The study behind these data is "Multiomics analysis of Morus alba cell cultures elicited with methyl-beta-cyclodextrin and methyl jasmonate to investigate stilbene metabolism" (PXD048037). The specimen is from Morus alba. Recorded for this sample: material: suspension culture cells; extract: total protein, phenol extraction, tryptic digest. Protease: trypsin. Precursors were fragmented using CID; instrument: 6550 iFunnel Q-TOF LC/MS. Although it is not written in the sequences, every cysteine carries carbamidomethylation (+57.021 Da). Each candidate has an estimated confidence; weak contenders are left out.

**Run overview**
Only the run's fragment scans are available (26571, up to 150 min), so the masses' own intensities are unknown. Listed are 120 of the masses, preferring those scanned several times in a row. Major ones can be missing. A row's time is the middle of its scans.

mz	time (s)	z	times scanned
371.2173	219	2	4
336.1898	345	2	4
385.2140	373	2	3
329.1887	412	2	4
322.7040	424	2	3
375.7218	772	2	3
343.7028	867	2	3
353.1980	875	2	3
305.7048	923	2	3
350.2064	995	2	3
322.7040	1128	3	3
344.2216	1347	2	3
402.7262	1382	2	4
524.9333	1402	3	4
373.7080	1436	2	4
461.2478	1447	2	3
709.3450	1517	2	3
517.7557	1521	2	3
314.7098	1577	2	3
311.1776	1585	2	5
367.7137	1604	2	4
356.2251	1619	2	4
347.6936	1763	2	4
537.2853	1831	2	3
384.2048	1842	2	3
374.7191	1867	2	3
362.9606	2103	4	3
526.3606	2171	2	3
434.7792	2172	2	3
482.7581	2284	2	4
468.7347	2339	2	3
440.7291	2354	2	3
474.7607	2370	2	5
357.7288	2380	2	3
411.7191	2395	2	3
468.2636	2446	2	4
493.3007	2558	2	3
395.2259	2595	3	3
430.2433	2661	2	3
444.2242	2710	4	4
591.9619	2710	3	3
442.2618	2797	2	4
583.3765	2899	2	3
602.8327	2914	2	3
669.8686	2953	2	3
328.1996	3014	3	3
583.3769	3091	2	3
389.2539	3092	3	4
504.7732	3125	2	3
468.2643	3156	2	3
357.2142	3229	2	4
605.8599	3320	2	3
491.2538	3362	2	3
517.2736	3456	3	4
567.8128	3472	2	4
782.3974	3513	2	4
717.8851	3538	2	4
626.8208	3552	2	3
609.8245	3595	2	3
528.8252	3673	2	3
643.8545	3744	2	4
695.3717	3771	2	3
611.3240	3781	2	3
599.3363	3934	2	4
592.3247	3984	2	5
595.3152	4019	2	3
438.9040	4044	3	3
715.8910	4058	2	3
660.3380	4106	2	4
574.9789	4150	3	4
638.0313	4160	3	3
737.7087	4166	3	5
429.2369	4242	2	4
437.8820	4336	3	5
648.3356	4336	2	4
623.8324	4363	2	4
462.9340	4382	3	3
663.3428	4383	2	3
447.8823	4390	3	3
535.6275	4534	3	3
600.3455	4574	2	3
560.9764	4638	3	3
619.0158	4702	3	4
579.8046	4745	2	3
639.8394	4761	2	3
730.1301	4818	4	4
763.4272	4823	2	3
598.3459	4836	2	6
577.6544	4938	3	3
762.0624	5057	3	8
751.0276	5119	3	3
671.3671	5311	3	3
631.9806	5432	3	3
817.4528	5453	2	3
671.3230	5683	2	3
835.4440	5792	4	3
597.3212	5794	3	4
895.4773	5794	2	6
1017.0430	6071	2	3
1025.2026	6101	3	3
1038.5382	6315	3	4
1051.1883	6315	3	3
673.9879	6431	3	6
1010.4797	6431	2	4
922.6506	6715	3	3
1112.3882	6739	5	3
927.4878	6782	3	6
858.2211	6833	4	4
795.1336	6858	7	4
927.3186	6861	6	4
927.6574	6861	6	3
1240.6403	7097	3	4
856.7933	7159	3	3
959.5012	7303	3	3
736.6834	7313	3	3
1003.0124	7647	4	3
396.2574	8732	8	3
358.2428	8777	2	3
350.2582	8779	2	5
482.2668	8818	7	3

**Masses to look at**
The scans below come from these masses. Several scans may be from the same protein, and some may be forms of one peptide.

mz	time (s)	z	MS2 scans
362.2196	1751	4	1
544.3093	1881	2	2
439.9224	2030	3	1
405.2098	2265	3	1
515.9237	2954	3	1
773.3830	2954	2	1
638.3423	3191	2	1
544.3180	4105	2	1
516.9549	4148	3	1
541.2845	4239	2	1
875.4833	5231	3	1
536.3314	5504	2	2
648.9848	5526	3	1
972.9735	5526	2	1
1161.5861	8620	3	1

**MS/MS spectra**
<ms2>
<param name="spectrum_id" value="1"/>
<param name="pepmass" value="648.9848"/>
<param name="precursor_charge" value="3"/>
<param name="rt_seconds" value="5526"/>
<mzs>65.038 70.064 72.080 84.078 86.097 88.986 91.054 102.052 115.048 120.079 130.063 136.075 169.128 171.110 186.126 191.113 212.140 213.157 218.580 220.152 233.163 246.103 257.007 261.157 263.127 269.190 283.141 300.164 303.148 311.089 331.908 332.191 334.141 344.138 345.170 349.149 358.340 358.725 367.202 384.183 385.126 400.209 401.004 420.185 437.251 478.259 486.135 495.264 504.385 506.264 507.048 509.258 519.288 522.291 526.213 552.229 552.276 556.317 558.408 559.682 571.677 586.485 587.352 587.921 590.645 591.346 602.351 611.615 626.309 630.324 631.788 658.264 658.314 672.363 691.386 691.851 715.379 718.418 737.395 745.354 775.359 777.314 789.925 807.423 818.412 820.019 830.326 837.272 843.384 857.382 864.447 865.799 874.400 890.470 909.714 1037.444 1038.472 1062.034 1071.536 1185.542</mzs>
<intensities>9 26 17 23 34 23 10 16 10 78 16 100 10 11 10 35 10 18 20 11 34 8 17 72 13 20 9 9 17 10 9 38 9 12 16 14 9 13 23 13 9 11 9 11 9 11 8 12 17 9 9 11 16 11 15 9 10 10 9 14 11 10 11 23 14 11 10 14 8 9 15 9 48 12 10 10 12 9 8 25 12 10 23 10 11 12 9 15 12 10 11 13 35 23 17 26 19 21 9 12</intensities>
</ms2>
Peptide candidates:
1. LFTSGIAAFYESYYANK | 0.99
Fragment matches:
immonium Y 136.075
immonium F 120.079
b2 261.157
y5 658.314
y3 332.191
y7 874.400
a2 233.163
immonium L/I 86.097
y8 1037.444
y6 745.354
b9-18 890.470
int YAN 349.149
y4 495.264
b7-18 672.363
y7-17 857.382
b10 1071.536
b5 506.264

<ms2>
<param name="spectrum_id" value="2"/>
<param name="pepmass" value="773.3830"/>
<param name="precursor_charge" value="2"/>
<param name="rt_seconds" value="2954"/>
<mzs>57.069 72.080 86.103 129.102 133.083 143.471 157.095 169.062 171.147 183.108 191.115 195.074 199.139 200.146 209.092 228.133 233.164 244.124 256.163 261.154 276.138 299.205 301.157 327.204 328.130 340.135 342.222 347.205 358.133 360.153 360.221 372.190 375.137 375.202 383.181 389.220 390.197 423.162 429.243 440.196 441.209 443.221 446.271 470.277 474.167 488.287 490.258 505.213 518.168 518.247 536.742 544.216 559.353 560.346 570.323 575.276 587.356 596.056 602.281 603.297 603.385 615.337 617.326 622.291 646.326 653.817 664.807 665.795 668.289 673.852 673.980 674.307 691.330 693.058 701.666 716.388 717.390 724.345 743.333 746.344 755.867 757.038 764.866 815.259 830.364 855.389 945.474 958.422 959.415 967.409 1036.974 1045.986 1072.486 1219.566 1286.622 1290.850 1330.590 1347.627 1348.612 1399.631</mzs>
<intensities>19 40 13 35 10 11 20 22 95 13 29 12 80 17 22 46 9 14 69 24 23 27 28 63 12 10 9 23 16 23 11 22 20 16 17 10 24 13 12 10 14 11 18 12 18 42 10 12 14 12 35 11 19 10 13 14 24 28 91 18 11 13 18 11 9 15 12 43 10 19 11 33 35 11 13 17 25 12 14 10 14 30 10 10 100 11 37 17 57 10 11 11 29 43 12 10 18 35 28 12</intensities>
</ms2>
Peptide candidates:
1. VVGAFLEGGNPDENK | 0.99
Fragment matches:
y8 830.364
a2 171.147
y5 602.281
b3 256.163
b4 327.204
y9 959.415
int VGA 228.133
y13-17^2 665.795
y11 1219.566
immonium V 72.080
y1-18 129.102
y10^2 536.742
y13 1347.627
y13^2 674.307
y10 1072.486
a4 299.205
y3 390.197
b6 587.356
y2 261.154
y3-18 372.190
y13-17 1330.590
b7 716.388
int VGAF 375.202
int EGGN 358.133
y2-17 244.124
b14 1399.631
precursor-17^2 764.866
int GAFL 389.220

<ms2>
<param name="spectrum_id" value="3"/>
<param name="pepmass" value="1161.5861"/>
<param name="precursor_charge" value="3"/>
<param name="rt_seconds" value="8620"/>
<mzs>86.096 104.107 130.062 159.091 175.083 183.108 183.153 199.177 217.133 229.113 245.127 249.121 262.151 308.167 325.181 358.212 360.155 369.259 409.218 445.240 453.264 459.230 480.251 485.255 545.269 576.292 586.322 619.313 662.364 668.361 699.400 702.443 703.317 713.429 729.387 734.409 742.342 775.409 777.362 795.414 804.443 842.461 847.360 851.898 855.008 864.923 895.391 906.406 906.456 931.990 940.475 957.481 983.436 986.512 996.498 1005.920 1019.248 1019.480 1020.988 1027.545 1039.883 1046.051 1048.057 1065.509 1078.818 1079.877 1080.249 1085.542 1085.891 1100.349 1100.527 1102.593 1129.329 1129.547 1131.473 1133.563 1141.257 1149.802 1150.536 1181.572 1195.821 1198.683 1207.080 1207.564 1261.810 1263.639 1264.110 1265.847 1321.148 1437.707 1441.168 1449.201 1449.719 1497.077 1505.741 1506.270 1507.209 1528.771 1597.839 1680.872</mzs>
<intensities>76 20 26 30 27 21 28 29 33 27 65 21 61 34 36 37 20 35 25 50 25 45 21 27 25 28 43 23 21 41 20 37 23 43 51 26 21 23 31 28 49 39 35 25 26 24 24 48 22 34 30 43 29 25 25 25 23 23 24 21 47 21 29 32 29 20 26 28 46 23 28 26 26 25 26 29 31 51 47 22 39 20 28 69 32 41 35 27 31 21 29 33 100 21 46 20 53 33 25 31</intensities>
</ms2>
Peptide candidates:
1. IDPFIEEILITAAHVTFYEFNIESNQWSR | 0.90
Fragment matches:
immonium L/I 86.096
y2-17 245.127
y2 262.151
y7 906.406
y19^2 1150.536
y25^2 1505.741
b5 586.322
b8 957.481
y21^2 1263.639
y24^2 1449.201
y6 777.362
immonium W 159.091
y20^2 1207.080
y4 576.292
y27^3 1085.542
y8 1019.480

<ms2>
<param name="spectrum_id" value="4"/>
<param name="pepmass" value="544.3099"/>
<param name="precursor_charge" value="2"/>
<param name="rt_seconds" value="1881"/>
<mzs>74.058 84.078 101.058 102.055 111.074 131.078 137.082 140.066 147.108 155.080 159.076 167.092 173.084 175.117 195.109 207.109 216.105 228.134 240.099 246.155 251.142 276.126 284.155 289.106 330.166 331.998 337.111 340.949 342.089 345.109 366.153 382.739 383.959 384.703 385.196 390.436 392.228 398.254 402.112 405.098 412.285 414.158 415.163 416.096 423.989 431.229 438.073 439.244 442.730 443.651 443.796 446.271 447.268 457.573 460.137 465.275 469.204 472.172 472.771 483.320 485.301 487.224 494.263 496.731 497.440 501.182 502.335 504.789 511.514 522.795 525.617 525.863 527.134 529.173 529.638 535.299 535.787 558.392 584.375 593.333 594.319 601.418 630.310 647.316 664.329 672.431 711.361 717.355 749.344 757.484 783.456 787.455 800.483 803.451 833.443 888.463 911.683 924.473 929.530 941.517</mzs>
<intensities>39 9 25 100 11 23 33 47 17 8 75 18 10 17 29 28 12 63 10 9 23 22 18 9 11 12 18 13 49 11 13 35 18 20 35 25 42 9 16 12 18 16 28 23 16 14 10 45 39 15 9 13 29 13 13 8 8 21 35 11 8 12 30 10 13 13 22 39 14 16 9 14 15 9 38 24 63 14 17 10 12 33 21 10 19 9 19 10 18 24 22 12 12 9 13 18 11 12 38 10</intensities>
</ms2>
Peptide candidates:
1. SAEQAVKAIK(carb) | 0.35
Fragment matches:
immonium E 102.055
b2 159.076
precursor-17^2 535.787
y8 929.530
precursor-18^2 535.299
y4 502.335
b8-17^2 384.703
y5-17 584.375
y7 800.483
b5 487.224
y6 672.431
y8^2 465.275
y4-17 485.301
b5-18 469.204

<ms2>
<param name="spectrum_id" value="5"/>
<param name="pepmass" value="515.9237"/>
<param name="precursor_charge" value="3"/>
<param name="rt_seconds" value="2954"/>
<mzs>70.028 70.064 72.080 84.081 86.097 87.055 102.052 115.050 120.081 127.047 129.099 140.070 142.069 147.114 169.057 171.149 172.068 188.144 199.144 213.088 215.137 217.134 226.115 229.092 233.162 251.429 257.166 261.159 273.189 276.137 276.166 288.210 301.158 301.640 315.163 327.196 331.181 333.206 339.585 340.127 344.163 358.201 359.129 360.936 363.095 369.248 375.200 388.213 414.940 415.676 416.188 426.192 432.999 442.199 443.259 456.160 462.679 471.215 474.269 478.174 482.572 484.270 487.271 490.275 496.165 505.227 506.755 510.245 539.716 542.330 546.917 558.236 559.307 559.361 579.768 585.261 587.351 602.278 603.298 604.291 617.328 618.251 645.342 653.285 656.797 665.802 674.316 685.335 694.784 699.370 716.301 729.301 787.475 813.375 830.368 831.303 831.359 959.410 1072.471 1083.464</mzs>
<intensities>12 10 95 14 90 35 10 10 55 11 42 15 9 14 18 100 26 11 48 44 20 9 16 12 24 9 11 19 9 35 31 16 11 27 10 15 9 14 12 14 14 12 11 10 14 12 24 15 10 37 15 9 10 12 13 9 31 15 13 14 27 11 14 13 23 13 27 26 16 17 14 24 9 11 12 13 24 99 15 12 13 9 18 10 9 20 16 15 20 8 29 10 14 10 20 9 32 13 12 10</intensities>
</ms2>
Same neutral mass as scan 2, in a different charge state and at about the same time. Shared peaks include that scan's b6, y2, y5, y8, y9, y10 and y13^2.
Peptide candidates:
1. VVGAFLEGGNPDENK | 0.99
Fragment matches:
a2 171.149
y5 602.278
immonium V 72.080
immonium L/I 86.097
immonium F 120.081
b2 199.144
immonium N 87.055
int GAF 276.137
y5^2 301.640
precursor-17^3 510.245
int VGAF 375.200
b6 587.351
y8 830.368
y13-17^2 665.802
y2 261.159
y13^2 674.316
y1 147.114
immonium K-17 84.081
y5-17 585.261
y9 959.410
y4 505.227
b5 474.269
int GGN 229.092
y10 1072.471
a6 559.361
immonium P 70.064

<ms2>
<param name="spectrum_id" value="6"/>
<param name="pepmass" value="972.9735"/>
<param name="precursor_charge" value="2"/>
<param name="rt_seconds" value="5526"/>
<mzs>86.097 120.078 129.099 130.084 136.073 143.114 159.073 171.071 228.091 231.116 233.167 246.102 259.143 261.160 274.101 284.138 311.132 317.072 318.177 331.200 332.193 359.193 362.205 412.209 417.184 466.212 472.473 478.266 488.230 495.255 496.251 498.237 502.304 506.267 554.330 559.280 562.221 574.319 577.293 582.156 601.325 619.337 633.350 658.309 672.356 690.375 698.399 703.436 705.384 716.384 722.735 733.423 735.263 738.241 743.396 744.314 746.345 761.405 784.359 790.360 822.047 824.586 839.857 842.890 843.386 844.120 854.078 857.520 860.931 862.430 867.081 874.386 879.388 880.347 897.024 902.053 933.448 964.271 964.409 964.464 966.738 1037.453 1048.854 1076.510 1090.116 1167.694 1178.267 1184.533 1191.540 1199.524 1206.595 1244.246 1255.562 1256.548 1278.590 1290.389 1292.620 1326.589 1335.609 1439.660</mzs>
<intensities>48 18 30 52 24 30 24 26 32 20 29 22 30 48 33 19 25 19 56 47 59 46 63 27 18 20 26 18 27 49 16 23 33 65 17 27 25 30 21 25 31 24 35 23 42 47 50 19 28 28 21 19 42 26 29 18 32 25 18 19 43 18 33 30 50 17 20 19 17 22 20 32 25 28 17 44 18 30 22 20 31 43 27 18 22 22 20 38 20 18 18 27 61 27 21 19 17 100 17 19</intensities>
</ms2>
Same neutral mass as scan 1, at another charge and at about the same time. Shared peaks include that scan's b2, b5, y3, y4, y5, y7 and y8.
Peptide candidates:
1. LFTSGIAAFYESYYANK | 0.99
Fragment matches:
y11 1326.589
b5 506.267
b3 362.205
y10 1255.562
y3 332.193
y1-17 130.084
y15^2 13C 843.386
y4 495.255
immonium L/I 86.097
b2 261.160
b7 690.375
int TSGI 359.193
y8 1037.453
b7-18 672.356
y9 1184.533
y7 874.386
b6-18 601.325
y15^2 842.890
b8-18 743.396
a2 233.167
b8 761.405
immonium Y 136.073
b6 619.337
y5 658.309
precursor-17^2 964.464
y12 1439.660
a8 733.423
immonium F 120.078

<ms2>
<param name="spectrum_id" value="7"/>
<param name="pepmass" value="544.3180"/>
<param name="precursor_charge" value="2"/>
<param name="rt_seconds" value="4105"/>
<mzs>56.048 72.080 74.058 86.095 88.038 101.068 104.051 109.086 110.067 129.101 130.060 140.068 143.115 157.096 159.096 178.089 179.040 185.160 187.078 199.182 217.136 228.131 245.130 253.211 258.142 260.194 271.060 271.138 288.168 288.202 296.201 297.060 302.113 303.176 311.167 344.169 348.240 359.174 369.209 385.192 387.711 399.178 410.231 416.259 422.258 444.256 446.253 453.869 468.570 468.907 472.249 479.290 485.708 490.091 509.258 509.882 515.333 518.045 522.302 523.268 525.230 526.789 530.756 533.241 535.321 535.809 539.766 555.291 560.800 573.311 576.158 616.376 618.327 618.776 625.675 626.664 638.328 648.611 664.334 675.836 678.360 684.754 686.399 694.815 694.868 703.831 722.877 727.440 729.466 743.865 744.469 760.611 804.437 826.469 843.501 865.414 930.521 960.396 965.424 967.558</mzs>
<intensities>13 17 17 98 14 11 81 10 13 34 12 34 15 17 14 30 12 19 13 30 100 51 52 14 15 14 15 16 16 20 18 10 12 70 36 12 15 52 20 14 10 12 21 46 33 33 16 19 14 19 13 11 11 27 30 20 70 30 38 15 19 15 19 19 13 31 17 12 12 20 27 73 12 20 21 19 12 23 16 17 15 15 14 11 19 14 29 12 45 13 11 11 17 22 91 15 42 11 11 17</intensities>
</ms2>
Peptide candidates:
1. MLNLTVLQR | 0.99
Fragment matches:
a2 217.136
immonium L/I 86.095
y7 843.501
immonium M 104.051
y5 616.376
y2 303.176
y4 515.333
b3 359.174
b2 245.130
y3 416.259
y6 729.466
y7^2 422.258
precursor-17^2 535.809
y7-17 826.469
b5 573.311
immonium V 72.080
precursor-18^2 535.321
b5-18 555.291

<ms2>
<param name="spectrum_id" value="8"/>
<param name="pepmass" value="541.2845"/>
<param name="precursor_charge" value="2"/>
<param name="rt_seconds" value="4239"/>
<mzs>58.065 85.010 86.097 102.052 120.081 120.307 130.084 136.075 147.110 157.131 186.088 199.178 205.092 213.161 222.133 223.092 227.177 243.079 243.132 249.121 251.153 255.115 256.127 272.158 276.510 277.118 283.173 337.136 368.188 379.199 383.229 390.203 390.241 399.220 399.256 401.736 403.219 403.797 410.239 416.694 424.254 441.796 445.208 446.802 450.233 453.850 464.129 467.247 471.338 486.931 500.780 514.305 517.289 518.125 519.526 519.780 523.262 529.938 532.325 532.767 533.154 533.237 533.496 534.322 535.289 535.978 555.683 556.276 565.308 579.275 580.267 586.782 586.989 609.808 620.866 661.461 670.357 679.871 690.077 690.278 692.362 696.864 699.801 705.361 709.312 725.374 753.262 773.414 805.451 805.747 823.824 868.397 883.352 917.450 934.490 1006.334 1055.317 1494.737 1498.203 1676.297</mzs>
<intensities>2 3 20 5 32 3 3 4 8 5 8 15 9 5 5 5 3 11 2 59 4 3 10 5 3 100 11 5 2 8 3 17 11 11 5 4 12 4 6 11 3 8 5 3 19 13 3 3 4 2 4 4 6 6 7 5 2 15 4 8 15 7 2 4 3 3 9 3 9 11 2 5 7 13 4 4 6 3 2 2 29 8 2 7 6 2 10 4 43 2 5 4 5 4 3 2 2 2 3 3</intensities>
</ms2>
Peptide candidates:
1. FEILEAMTK | 0.99
Fragment matches:
b2 277.118
a2 249.121
y7 805.451
immonium F 120.081
y6 692.362
immonium L/I 86.097
y4 450.233
b3 390.203
int IL-28 199.178
y5 579.275
y1 147.110
y3 379.199
precursor-17^2 532.767
int LEAM 445.208
b8-18 917.450
y8 934.490
int IL 227.177
int EI 243.132

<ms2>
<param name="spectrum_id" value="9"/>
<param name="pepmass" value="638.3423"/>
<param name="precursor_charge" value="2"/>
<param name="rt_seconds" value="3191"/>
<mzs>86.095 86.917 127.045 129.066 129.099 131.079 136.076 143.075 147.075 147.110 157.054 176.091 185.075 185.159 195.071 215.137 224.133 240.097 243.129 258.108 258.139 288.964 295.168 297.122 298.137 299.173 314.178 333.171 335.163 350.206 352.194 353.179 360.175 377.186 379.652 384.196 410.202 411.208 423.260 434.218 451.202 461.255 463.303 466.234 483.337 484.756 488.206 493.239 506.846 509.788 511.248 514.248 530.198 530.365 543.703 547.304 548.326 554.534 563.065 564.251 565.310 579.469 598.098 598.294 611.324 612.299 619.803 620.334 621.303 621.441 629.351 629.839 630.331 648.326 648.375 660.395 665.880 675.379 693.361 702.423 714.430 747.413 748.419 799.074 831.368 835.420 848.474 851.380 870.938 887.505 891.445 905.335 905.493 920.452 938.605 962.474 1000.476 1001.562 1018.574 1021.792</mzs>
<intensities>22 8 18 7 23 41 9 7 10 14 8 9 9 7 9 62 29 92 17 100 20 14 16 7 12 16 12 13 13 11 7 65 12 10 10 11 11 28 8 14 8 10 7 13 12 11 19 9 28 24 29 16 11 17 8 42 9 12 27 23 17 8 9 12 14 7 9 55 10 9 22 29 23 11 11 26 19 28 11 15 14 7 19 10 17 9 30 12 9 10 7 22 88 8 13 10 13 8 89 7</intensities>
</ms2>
Peptide candidates:
1. EQLGTSLLTGEK | 0.99
Fragment matches:
b2 258.108
b2-18 240.097
y10 1018.574
y9 905.493
b3-18 353.179
y5 547.304
y8 848.474
b5-18 511.248
precursor-17^2 629.839
y6 660.395
y10^2 509.788
y1-18 129.099
immonium L/I 86.095
y2-18 258.139
y11-17^2 565.310
y1 147.110
y4 434.218
y3 333.171
b6-18 598.294
b4-18 410.202
y10-17 1001.562
y7 747.413

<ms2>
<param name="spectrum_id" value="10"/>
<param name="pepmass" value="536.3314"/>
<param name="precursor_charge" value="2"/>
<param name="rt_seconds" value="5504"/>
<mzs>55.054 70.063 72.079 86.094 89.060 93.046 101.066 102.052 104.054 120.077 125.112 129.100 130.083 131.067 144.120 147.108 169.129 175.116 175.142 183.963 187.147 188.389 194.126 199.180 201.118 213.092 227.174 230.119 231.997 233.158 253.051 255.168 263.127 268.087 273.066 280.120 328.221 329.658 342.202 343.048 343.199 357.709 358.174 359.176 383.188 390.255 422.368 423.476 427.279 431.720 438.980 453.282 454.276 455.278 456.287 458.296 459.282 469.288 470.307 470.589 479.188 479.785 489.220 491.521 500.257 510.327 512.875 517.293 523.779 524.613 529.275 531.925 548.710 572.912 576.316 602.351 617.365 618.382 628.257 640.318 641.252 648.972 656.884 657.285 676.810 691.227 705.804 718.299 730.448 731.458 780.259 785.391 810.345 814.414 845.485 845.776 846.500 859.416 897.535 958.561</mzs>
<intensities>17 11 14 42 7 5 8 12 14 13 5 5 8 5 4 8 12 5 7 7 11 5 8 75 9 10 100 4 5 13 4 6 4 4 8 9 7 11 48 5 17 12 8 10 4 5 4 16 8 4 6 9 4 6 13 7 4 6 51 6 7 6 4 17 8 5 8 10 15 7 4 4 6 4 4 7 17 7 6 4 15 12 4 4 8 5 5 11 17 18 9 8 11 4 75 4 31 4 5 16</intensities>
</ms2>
Peptide candidates:
1. LLDLFPVVR | 0.99
Fragment matches:
b2 227.174
a2 199.180
y7 845.485
y4 470.307
b3 342.202
immonium L/I 86.094
y6 730.448
y5 617.365
y8 958.561
immonium V 72.079
immonium F 120.077
immonium P 70.063
y4-17 453.282
b5 602.351
b4 455.278
y8^2 479.785
y1 175.116
b8 897.535

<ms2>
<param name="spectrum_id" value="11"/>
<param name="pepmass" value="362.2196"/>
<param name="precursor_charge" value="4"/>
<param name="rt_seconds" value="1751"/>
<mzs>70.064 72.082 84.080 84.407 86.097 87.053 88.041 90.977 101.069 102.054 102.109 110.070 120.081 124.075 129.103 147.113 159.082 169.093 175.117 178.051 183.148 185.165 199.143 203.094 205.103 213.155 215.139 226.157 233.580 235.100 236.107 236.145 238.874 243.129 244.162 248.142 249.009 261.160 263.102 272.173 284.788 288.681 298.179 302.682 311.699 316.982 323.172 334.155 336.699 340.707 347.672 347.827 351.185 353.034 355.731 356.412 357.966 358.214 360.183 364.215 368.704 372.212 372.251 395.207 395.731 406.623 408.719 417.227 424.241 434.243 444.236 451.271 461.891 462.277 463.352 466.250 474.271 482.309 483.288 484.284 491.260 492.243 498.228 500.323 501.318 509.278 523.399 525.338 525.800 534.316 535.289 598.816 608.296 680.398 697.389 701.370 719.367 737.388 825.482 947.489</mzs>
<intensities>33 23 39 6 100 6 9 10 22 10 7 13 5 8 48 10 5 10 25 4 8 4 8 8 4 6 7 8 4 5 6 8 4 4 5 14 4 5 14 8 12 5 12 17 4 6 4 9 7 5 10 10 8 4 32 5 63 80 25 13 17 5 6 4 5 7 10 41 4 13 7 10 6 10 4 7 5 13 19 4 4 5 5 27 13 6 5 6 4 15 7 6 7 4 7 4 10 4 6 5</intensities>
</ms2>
Peptide candidates:
1. KLHEIDPLQKPK | 0.99
Fragment matches:
immonium L/I 86.097
precursor-17^4 13C 358.214
precursor-17^4 357.966
y1-18 129.103
b7^2 417.227
immonium K-17 84.080
immonium P 70.064
y6^2 355.731
y4 500.323
b6-17^2 360.183
immonium Q 101.069
y4-17 483.288
b5-17^2 302.682
b6^2 368.704
y9^2 534.316
immonium H 110.070
y4-18 482.309
b7-17^2 408.719
immonium E 102.054
b6-17 719.367
y1 147.113
immonium D 88.041
y2-18 226.157
y7 825.482
y2 244.162
y9-17^2 525.800
b4-17 491.260

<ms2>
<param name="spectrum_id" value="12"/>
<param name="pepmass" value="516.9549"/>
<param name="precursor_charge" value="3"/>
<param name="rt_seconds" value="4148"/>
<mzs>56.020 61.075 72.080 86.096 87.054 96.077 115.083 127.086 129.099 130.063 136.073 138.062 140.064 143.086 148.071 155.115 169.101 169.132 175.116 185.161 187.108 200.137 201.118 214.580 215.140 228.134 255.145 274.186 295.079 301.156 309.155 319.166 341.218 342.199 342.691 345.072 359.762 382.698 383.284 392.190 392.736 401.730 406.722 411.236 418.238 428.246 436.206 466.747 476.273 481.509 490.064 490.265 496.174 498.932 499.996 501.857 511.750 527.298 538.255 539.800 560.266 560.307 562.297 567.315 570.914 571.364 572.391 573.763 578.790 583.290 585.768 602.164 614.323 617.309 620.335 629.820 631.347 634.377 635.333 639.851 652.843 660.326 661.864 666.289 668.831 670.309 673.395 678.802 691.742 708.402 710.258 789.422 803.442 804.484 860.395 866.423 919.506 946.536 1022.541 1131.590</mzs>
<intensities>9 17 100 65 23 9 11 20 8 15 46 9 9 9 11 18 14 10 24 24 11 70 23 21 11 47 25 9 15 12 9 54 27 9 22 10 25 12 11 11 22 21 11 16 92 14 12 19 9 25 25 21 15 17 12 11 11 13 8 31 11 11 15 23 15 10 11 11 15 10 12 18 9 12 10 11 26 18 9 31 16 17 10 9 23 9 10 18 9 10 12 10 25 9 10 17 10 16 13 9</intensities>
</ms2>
Peptide candidates:
1. NLLSVGYK(carb)NVVGSR | 0.90
Fragment matches:
immonium V 72.080
y4 418.238
a2 200.137
immonium L/I 86.096
b2 228.134
b3 341.218
y6 631.347
y1 175.116
b6-17 567.315
a1 87.054
y7^2 401.730
y12-17^2 652.843
b4 428.246
y9 1022.541
y3-18 301.156
int GYK(carb) 392.190
y6-17 614.323

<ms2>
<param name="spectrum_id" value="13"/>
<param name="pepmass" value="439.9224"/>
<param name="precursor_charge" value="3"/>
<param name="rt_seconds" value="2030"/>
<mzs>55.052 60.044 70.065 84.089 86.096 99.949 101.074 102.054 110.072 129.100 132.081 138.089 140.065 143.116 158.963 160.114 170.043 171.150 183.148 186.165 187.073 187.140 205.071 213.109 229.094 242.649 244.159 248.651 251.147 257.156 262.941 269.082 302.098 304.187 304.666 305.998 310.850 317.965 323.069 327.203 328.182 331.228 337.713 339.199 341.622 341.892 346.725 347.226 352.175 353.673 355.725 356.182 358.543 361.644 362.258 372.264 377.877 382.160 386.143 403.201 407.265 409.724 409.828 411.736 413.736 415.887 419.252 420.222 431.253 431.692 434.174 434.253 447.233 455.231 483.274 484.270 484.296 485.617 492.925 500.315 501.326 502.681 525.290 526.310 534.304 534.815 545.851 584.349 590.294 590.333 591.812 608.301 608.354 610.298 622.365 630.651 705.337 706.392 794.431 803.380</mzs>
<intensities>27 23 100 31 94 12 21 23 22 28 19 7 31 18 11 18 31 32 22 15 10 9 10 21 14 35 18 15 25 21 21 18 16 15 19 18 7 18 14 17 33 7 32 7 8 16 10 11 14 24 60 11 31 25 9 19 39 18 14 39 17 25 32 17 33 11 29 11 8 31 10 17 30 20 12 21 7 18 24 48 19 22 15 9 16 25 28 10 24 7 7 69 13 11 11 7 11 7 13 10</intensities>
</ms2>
Compared with scan 11, this peptide measures about 128.10 Da lighter. Recurring here: scan 11's y4, y6^2 and y9^2.
Peptide candidates:
1. LHEIDPLQKPK | 0.75
Fragment matches:
immonium P 70.065
immonium L/I 86.096
b5 608.301
y6^2 355.725
y4 500.315
y1-18 129.100
b2 251.147
b7^2 409.724
b5-18 590.294
immonium E 102.054
immonium H 110.072
y3 372.264
precursor-17^3 434.253
y9^2 534.304
y9-18^2 525.290
b6 705.337
int PLQ 339.199

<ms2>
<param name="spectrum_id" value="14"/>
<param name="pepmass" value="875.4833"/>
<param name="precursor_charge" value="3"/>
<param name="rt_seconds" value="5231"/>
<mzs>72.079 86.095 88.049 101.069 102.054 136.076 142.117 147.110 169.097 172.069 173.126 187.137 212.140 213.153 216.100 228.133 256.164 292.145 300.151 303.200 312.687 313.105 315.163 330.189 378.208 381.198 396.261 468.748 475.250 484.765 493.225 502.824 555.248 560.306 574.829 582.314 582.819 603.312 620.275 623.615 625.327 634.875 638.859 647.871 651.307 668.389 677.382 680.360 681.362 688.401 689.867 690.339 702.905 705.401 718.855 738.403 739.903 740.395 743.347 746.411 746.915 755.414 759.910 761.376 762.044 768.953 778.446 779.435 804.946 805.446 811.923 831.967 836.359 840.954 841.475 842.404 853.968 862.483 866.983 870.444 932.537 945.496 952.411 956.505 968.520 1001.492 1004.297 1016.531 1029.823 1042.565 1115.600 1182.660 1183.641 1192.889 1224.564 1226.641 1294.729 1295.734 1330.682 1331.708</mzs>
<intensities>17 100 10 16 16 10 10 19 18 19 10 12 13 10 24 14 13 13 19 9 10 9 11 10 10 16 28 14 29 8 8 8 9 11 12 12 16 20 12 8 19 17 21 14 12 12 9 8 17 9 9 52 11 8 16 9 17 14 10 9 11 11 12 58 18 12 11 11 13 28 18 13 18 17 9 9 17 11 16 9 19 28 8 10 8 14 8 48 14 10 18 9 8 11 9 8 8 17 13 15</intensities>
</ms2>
Peptide candidates:
1. KPAVNLGGETLTISQVAAIASQDGGVK | 0.90
Fragment matches:
immonium L/I 86.095
y8 761.376
y7 690.339
y11 1016.531
y5 475.250
b4 396.261
y10 945.496
b13-18^2 638.859
y6 603.312
b19^2 932.537
y12 1115.600
immonium V 72.079
immonium Q 101.069
b12-17^2 582.819
immonium E 102.054
b18-18^2 866.983
b13^2 647.871
int LGG 228.133
int AAI 256.164
y14 1330.682
b16^2 804.946
b12-18^2 582.314
int SQV 315.163
b15^2 755.414
b15-18^2 13C 746.915
b15-18^2 746.411
y3 303.200
b13 1294.729
y13-17 1226.641

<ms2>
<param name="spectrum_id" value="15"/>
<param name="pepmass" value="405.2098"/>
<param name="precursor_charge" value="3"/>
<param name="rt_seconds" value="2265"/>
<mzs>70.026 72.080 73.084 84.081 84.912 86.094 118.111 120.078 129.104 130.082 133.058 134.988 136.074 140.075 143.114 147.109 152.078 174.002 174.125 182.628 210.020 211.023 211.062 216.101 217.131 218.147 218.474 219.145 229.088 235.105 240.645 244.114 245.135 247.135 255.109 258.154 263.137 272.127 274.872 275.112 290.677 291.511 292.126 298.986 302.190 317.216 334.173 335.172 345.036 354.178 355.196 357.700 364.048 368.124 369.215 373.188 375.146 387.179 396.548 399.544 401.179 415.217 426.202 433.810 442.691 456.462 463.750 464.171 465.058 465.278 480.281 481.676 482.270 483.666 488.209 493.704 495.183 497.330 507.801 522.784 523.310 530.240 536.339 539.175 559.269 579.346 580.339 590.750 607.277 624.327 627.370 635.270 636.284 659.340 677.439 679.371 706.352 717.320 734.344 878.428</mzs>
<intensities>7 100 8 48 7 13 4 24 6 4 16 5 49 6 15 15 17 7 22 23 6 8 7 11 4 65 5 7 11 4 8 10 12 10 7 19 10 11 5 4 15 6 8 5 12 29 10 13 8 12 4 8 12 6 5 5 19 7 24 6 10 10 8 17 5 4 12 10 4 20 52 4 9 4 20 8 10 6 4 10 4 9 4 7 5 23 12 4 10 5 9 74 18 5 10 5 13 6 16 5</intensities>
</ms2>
Peptide candidates:
1. DRESFVYVAK | 0.99
Fragment matches:
immonium V 72.080
b5 635.270
y2 218.147
y4 480.281
immonium Y 136.074
immonium K-17 84.081
y3 317.216
immonium F 120.078
y5 579.346
b4 488.209
b6 734.344
a6 706.352
int SFV 334.173
b3 401.179
immonium V 13C 73.084
y4^2 240.645
b2-17 255.109
b6-17 717.320
precursor-17^3 399.544
a3 373.188
y6-17^2 355.196

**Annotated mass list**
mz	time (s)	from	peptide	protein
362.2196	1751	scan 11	KLHEIDPLQKPK	PAL
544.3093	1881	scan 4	SAEQAVKAIK(carb) (only a guess)	monodehydroascorbate reductase (NADH) (W9QI51), if the peptide is right
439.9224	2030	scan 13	LHEIDPLQKPK (uncertain)	PAL, if the peptide is right
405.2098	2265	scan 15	DRESFVYVAK	14-3-3-like protein D (W9RKB8)
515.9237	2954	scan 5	VVGAFLEGGNPDENK	monodehydroascorbate reductase (NADH) (W9QI51)
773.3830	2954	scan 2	VVGAFLEGGNPDENK	monodehydroascorbate reductase (NADH) (W9QI51)
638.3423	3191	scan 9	EQLGTSLLTGEK	PAL
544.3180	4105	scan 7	MLNLTVLQR	mRNA-decapping enzyme-like protein (W9R4Y7)
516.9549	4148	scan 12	NLLSVGYK(carb)NVVGSR	14-3-3-like protein D (W9RKB8)
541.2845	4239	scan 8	FEILEAMTK	PAL
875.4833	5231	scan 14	KPAVNLGGETLTISQVAAIASQDGGVK	PAL
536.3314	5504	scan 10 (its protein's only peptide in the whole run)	LLDLFPVVR	Uncharacterized protein (W9QPA0) (rests on one peptide)
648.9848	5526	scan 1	LFTSGIAAFYESYYANK	monodehydroascorbate reductase (NADH) (W9QI51)
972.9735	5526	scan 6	LFTSGIAAFYESYYANK	monodehydroascorbate reductase (NADH) (W9QI51)
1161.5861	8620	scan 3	IDPFIEEILITAAHVTFYEFNIESNQWSR	mRNA-decapping enzyme-like protein (W9R4Y7)

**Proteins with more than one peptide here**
- Scans 1, 2, 5 and 6: 2 peptides of monodehydroascorbate reductase (NADH) (L484_013778, W9QI51, Morus notabilis). These scans cover residues 202-218 and 419-433 of its 462 residues. Scan 4 may belong here too.
- Scans 3 and 7: 2 peptides of mRNA-decapping enzyme-like protein (L484_019175, W9R4Y7, Morus notabilis). These scans cover residues 18-55 of its 375 residues.
- Scans 8, 9, 11 and 14: 4 peptides of Phenylalanine ammonia-lyase (PAL, A0A068CAA9, Morus alba). These scans cover residues 63-89, 186-194, 346-357 and 676-687 of its 726 residues. Scan 13 may belong here too.
- Scans 12 and 15: 2 peptides of 14-3-3-like protein D (L484_004812, W9RKB8, Morus notabilis). These scans cover residues 4-13 and 44-57 of its 644 residues.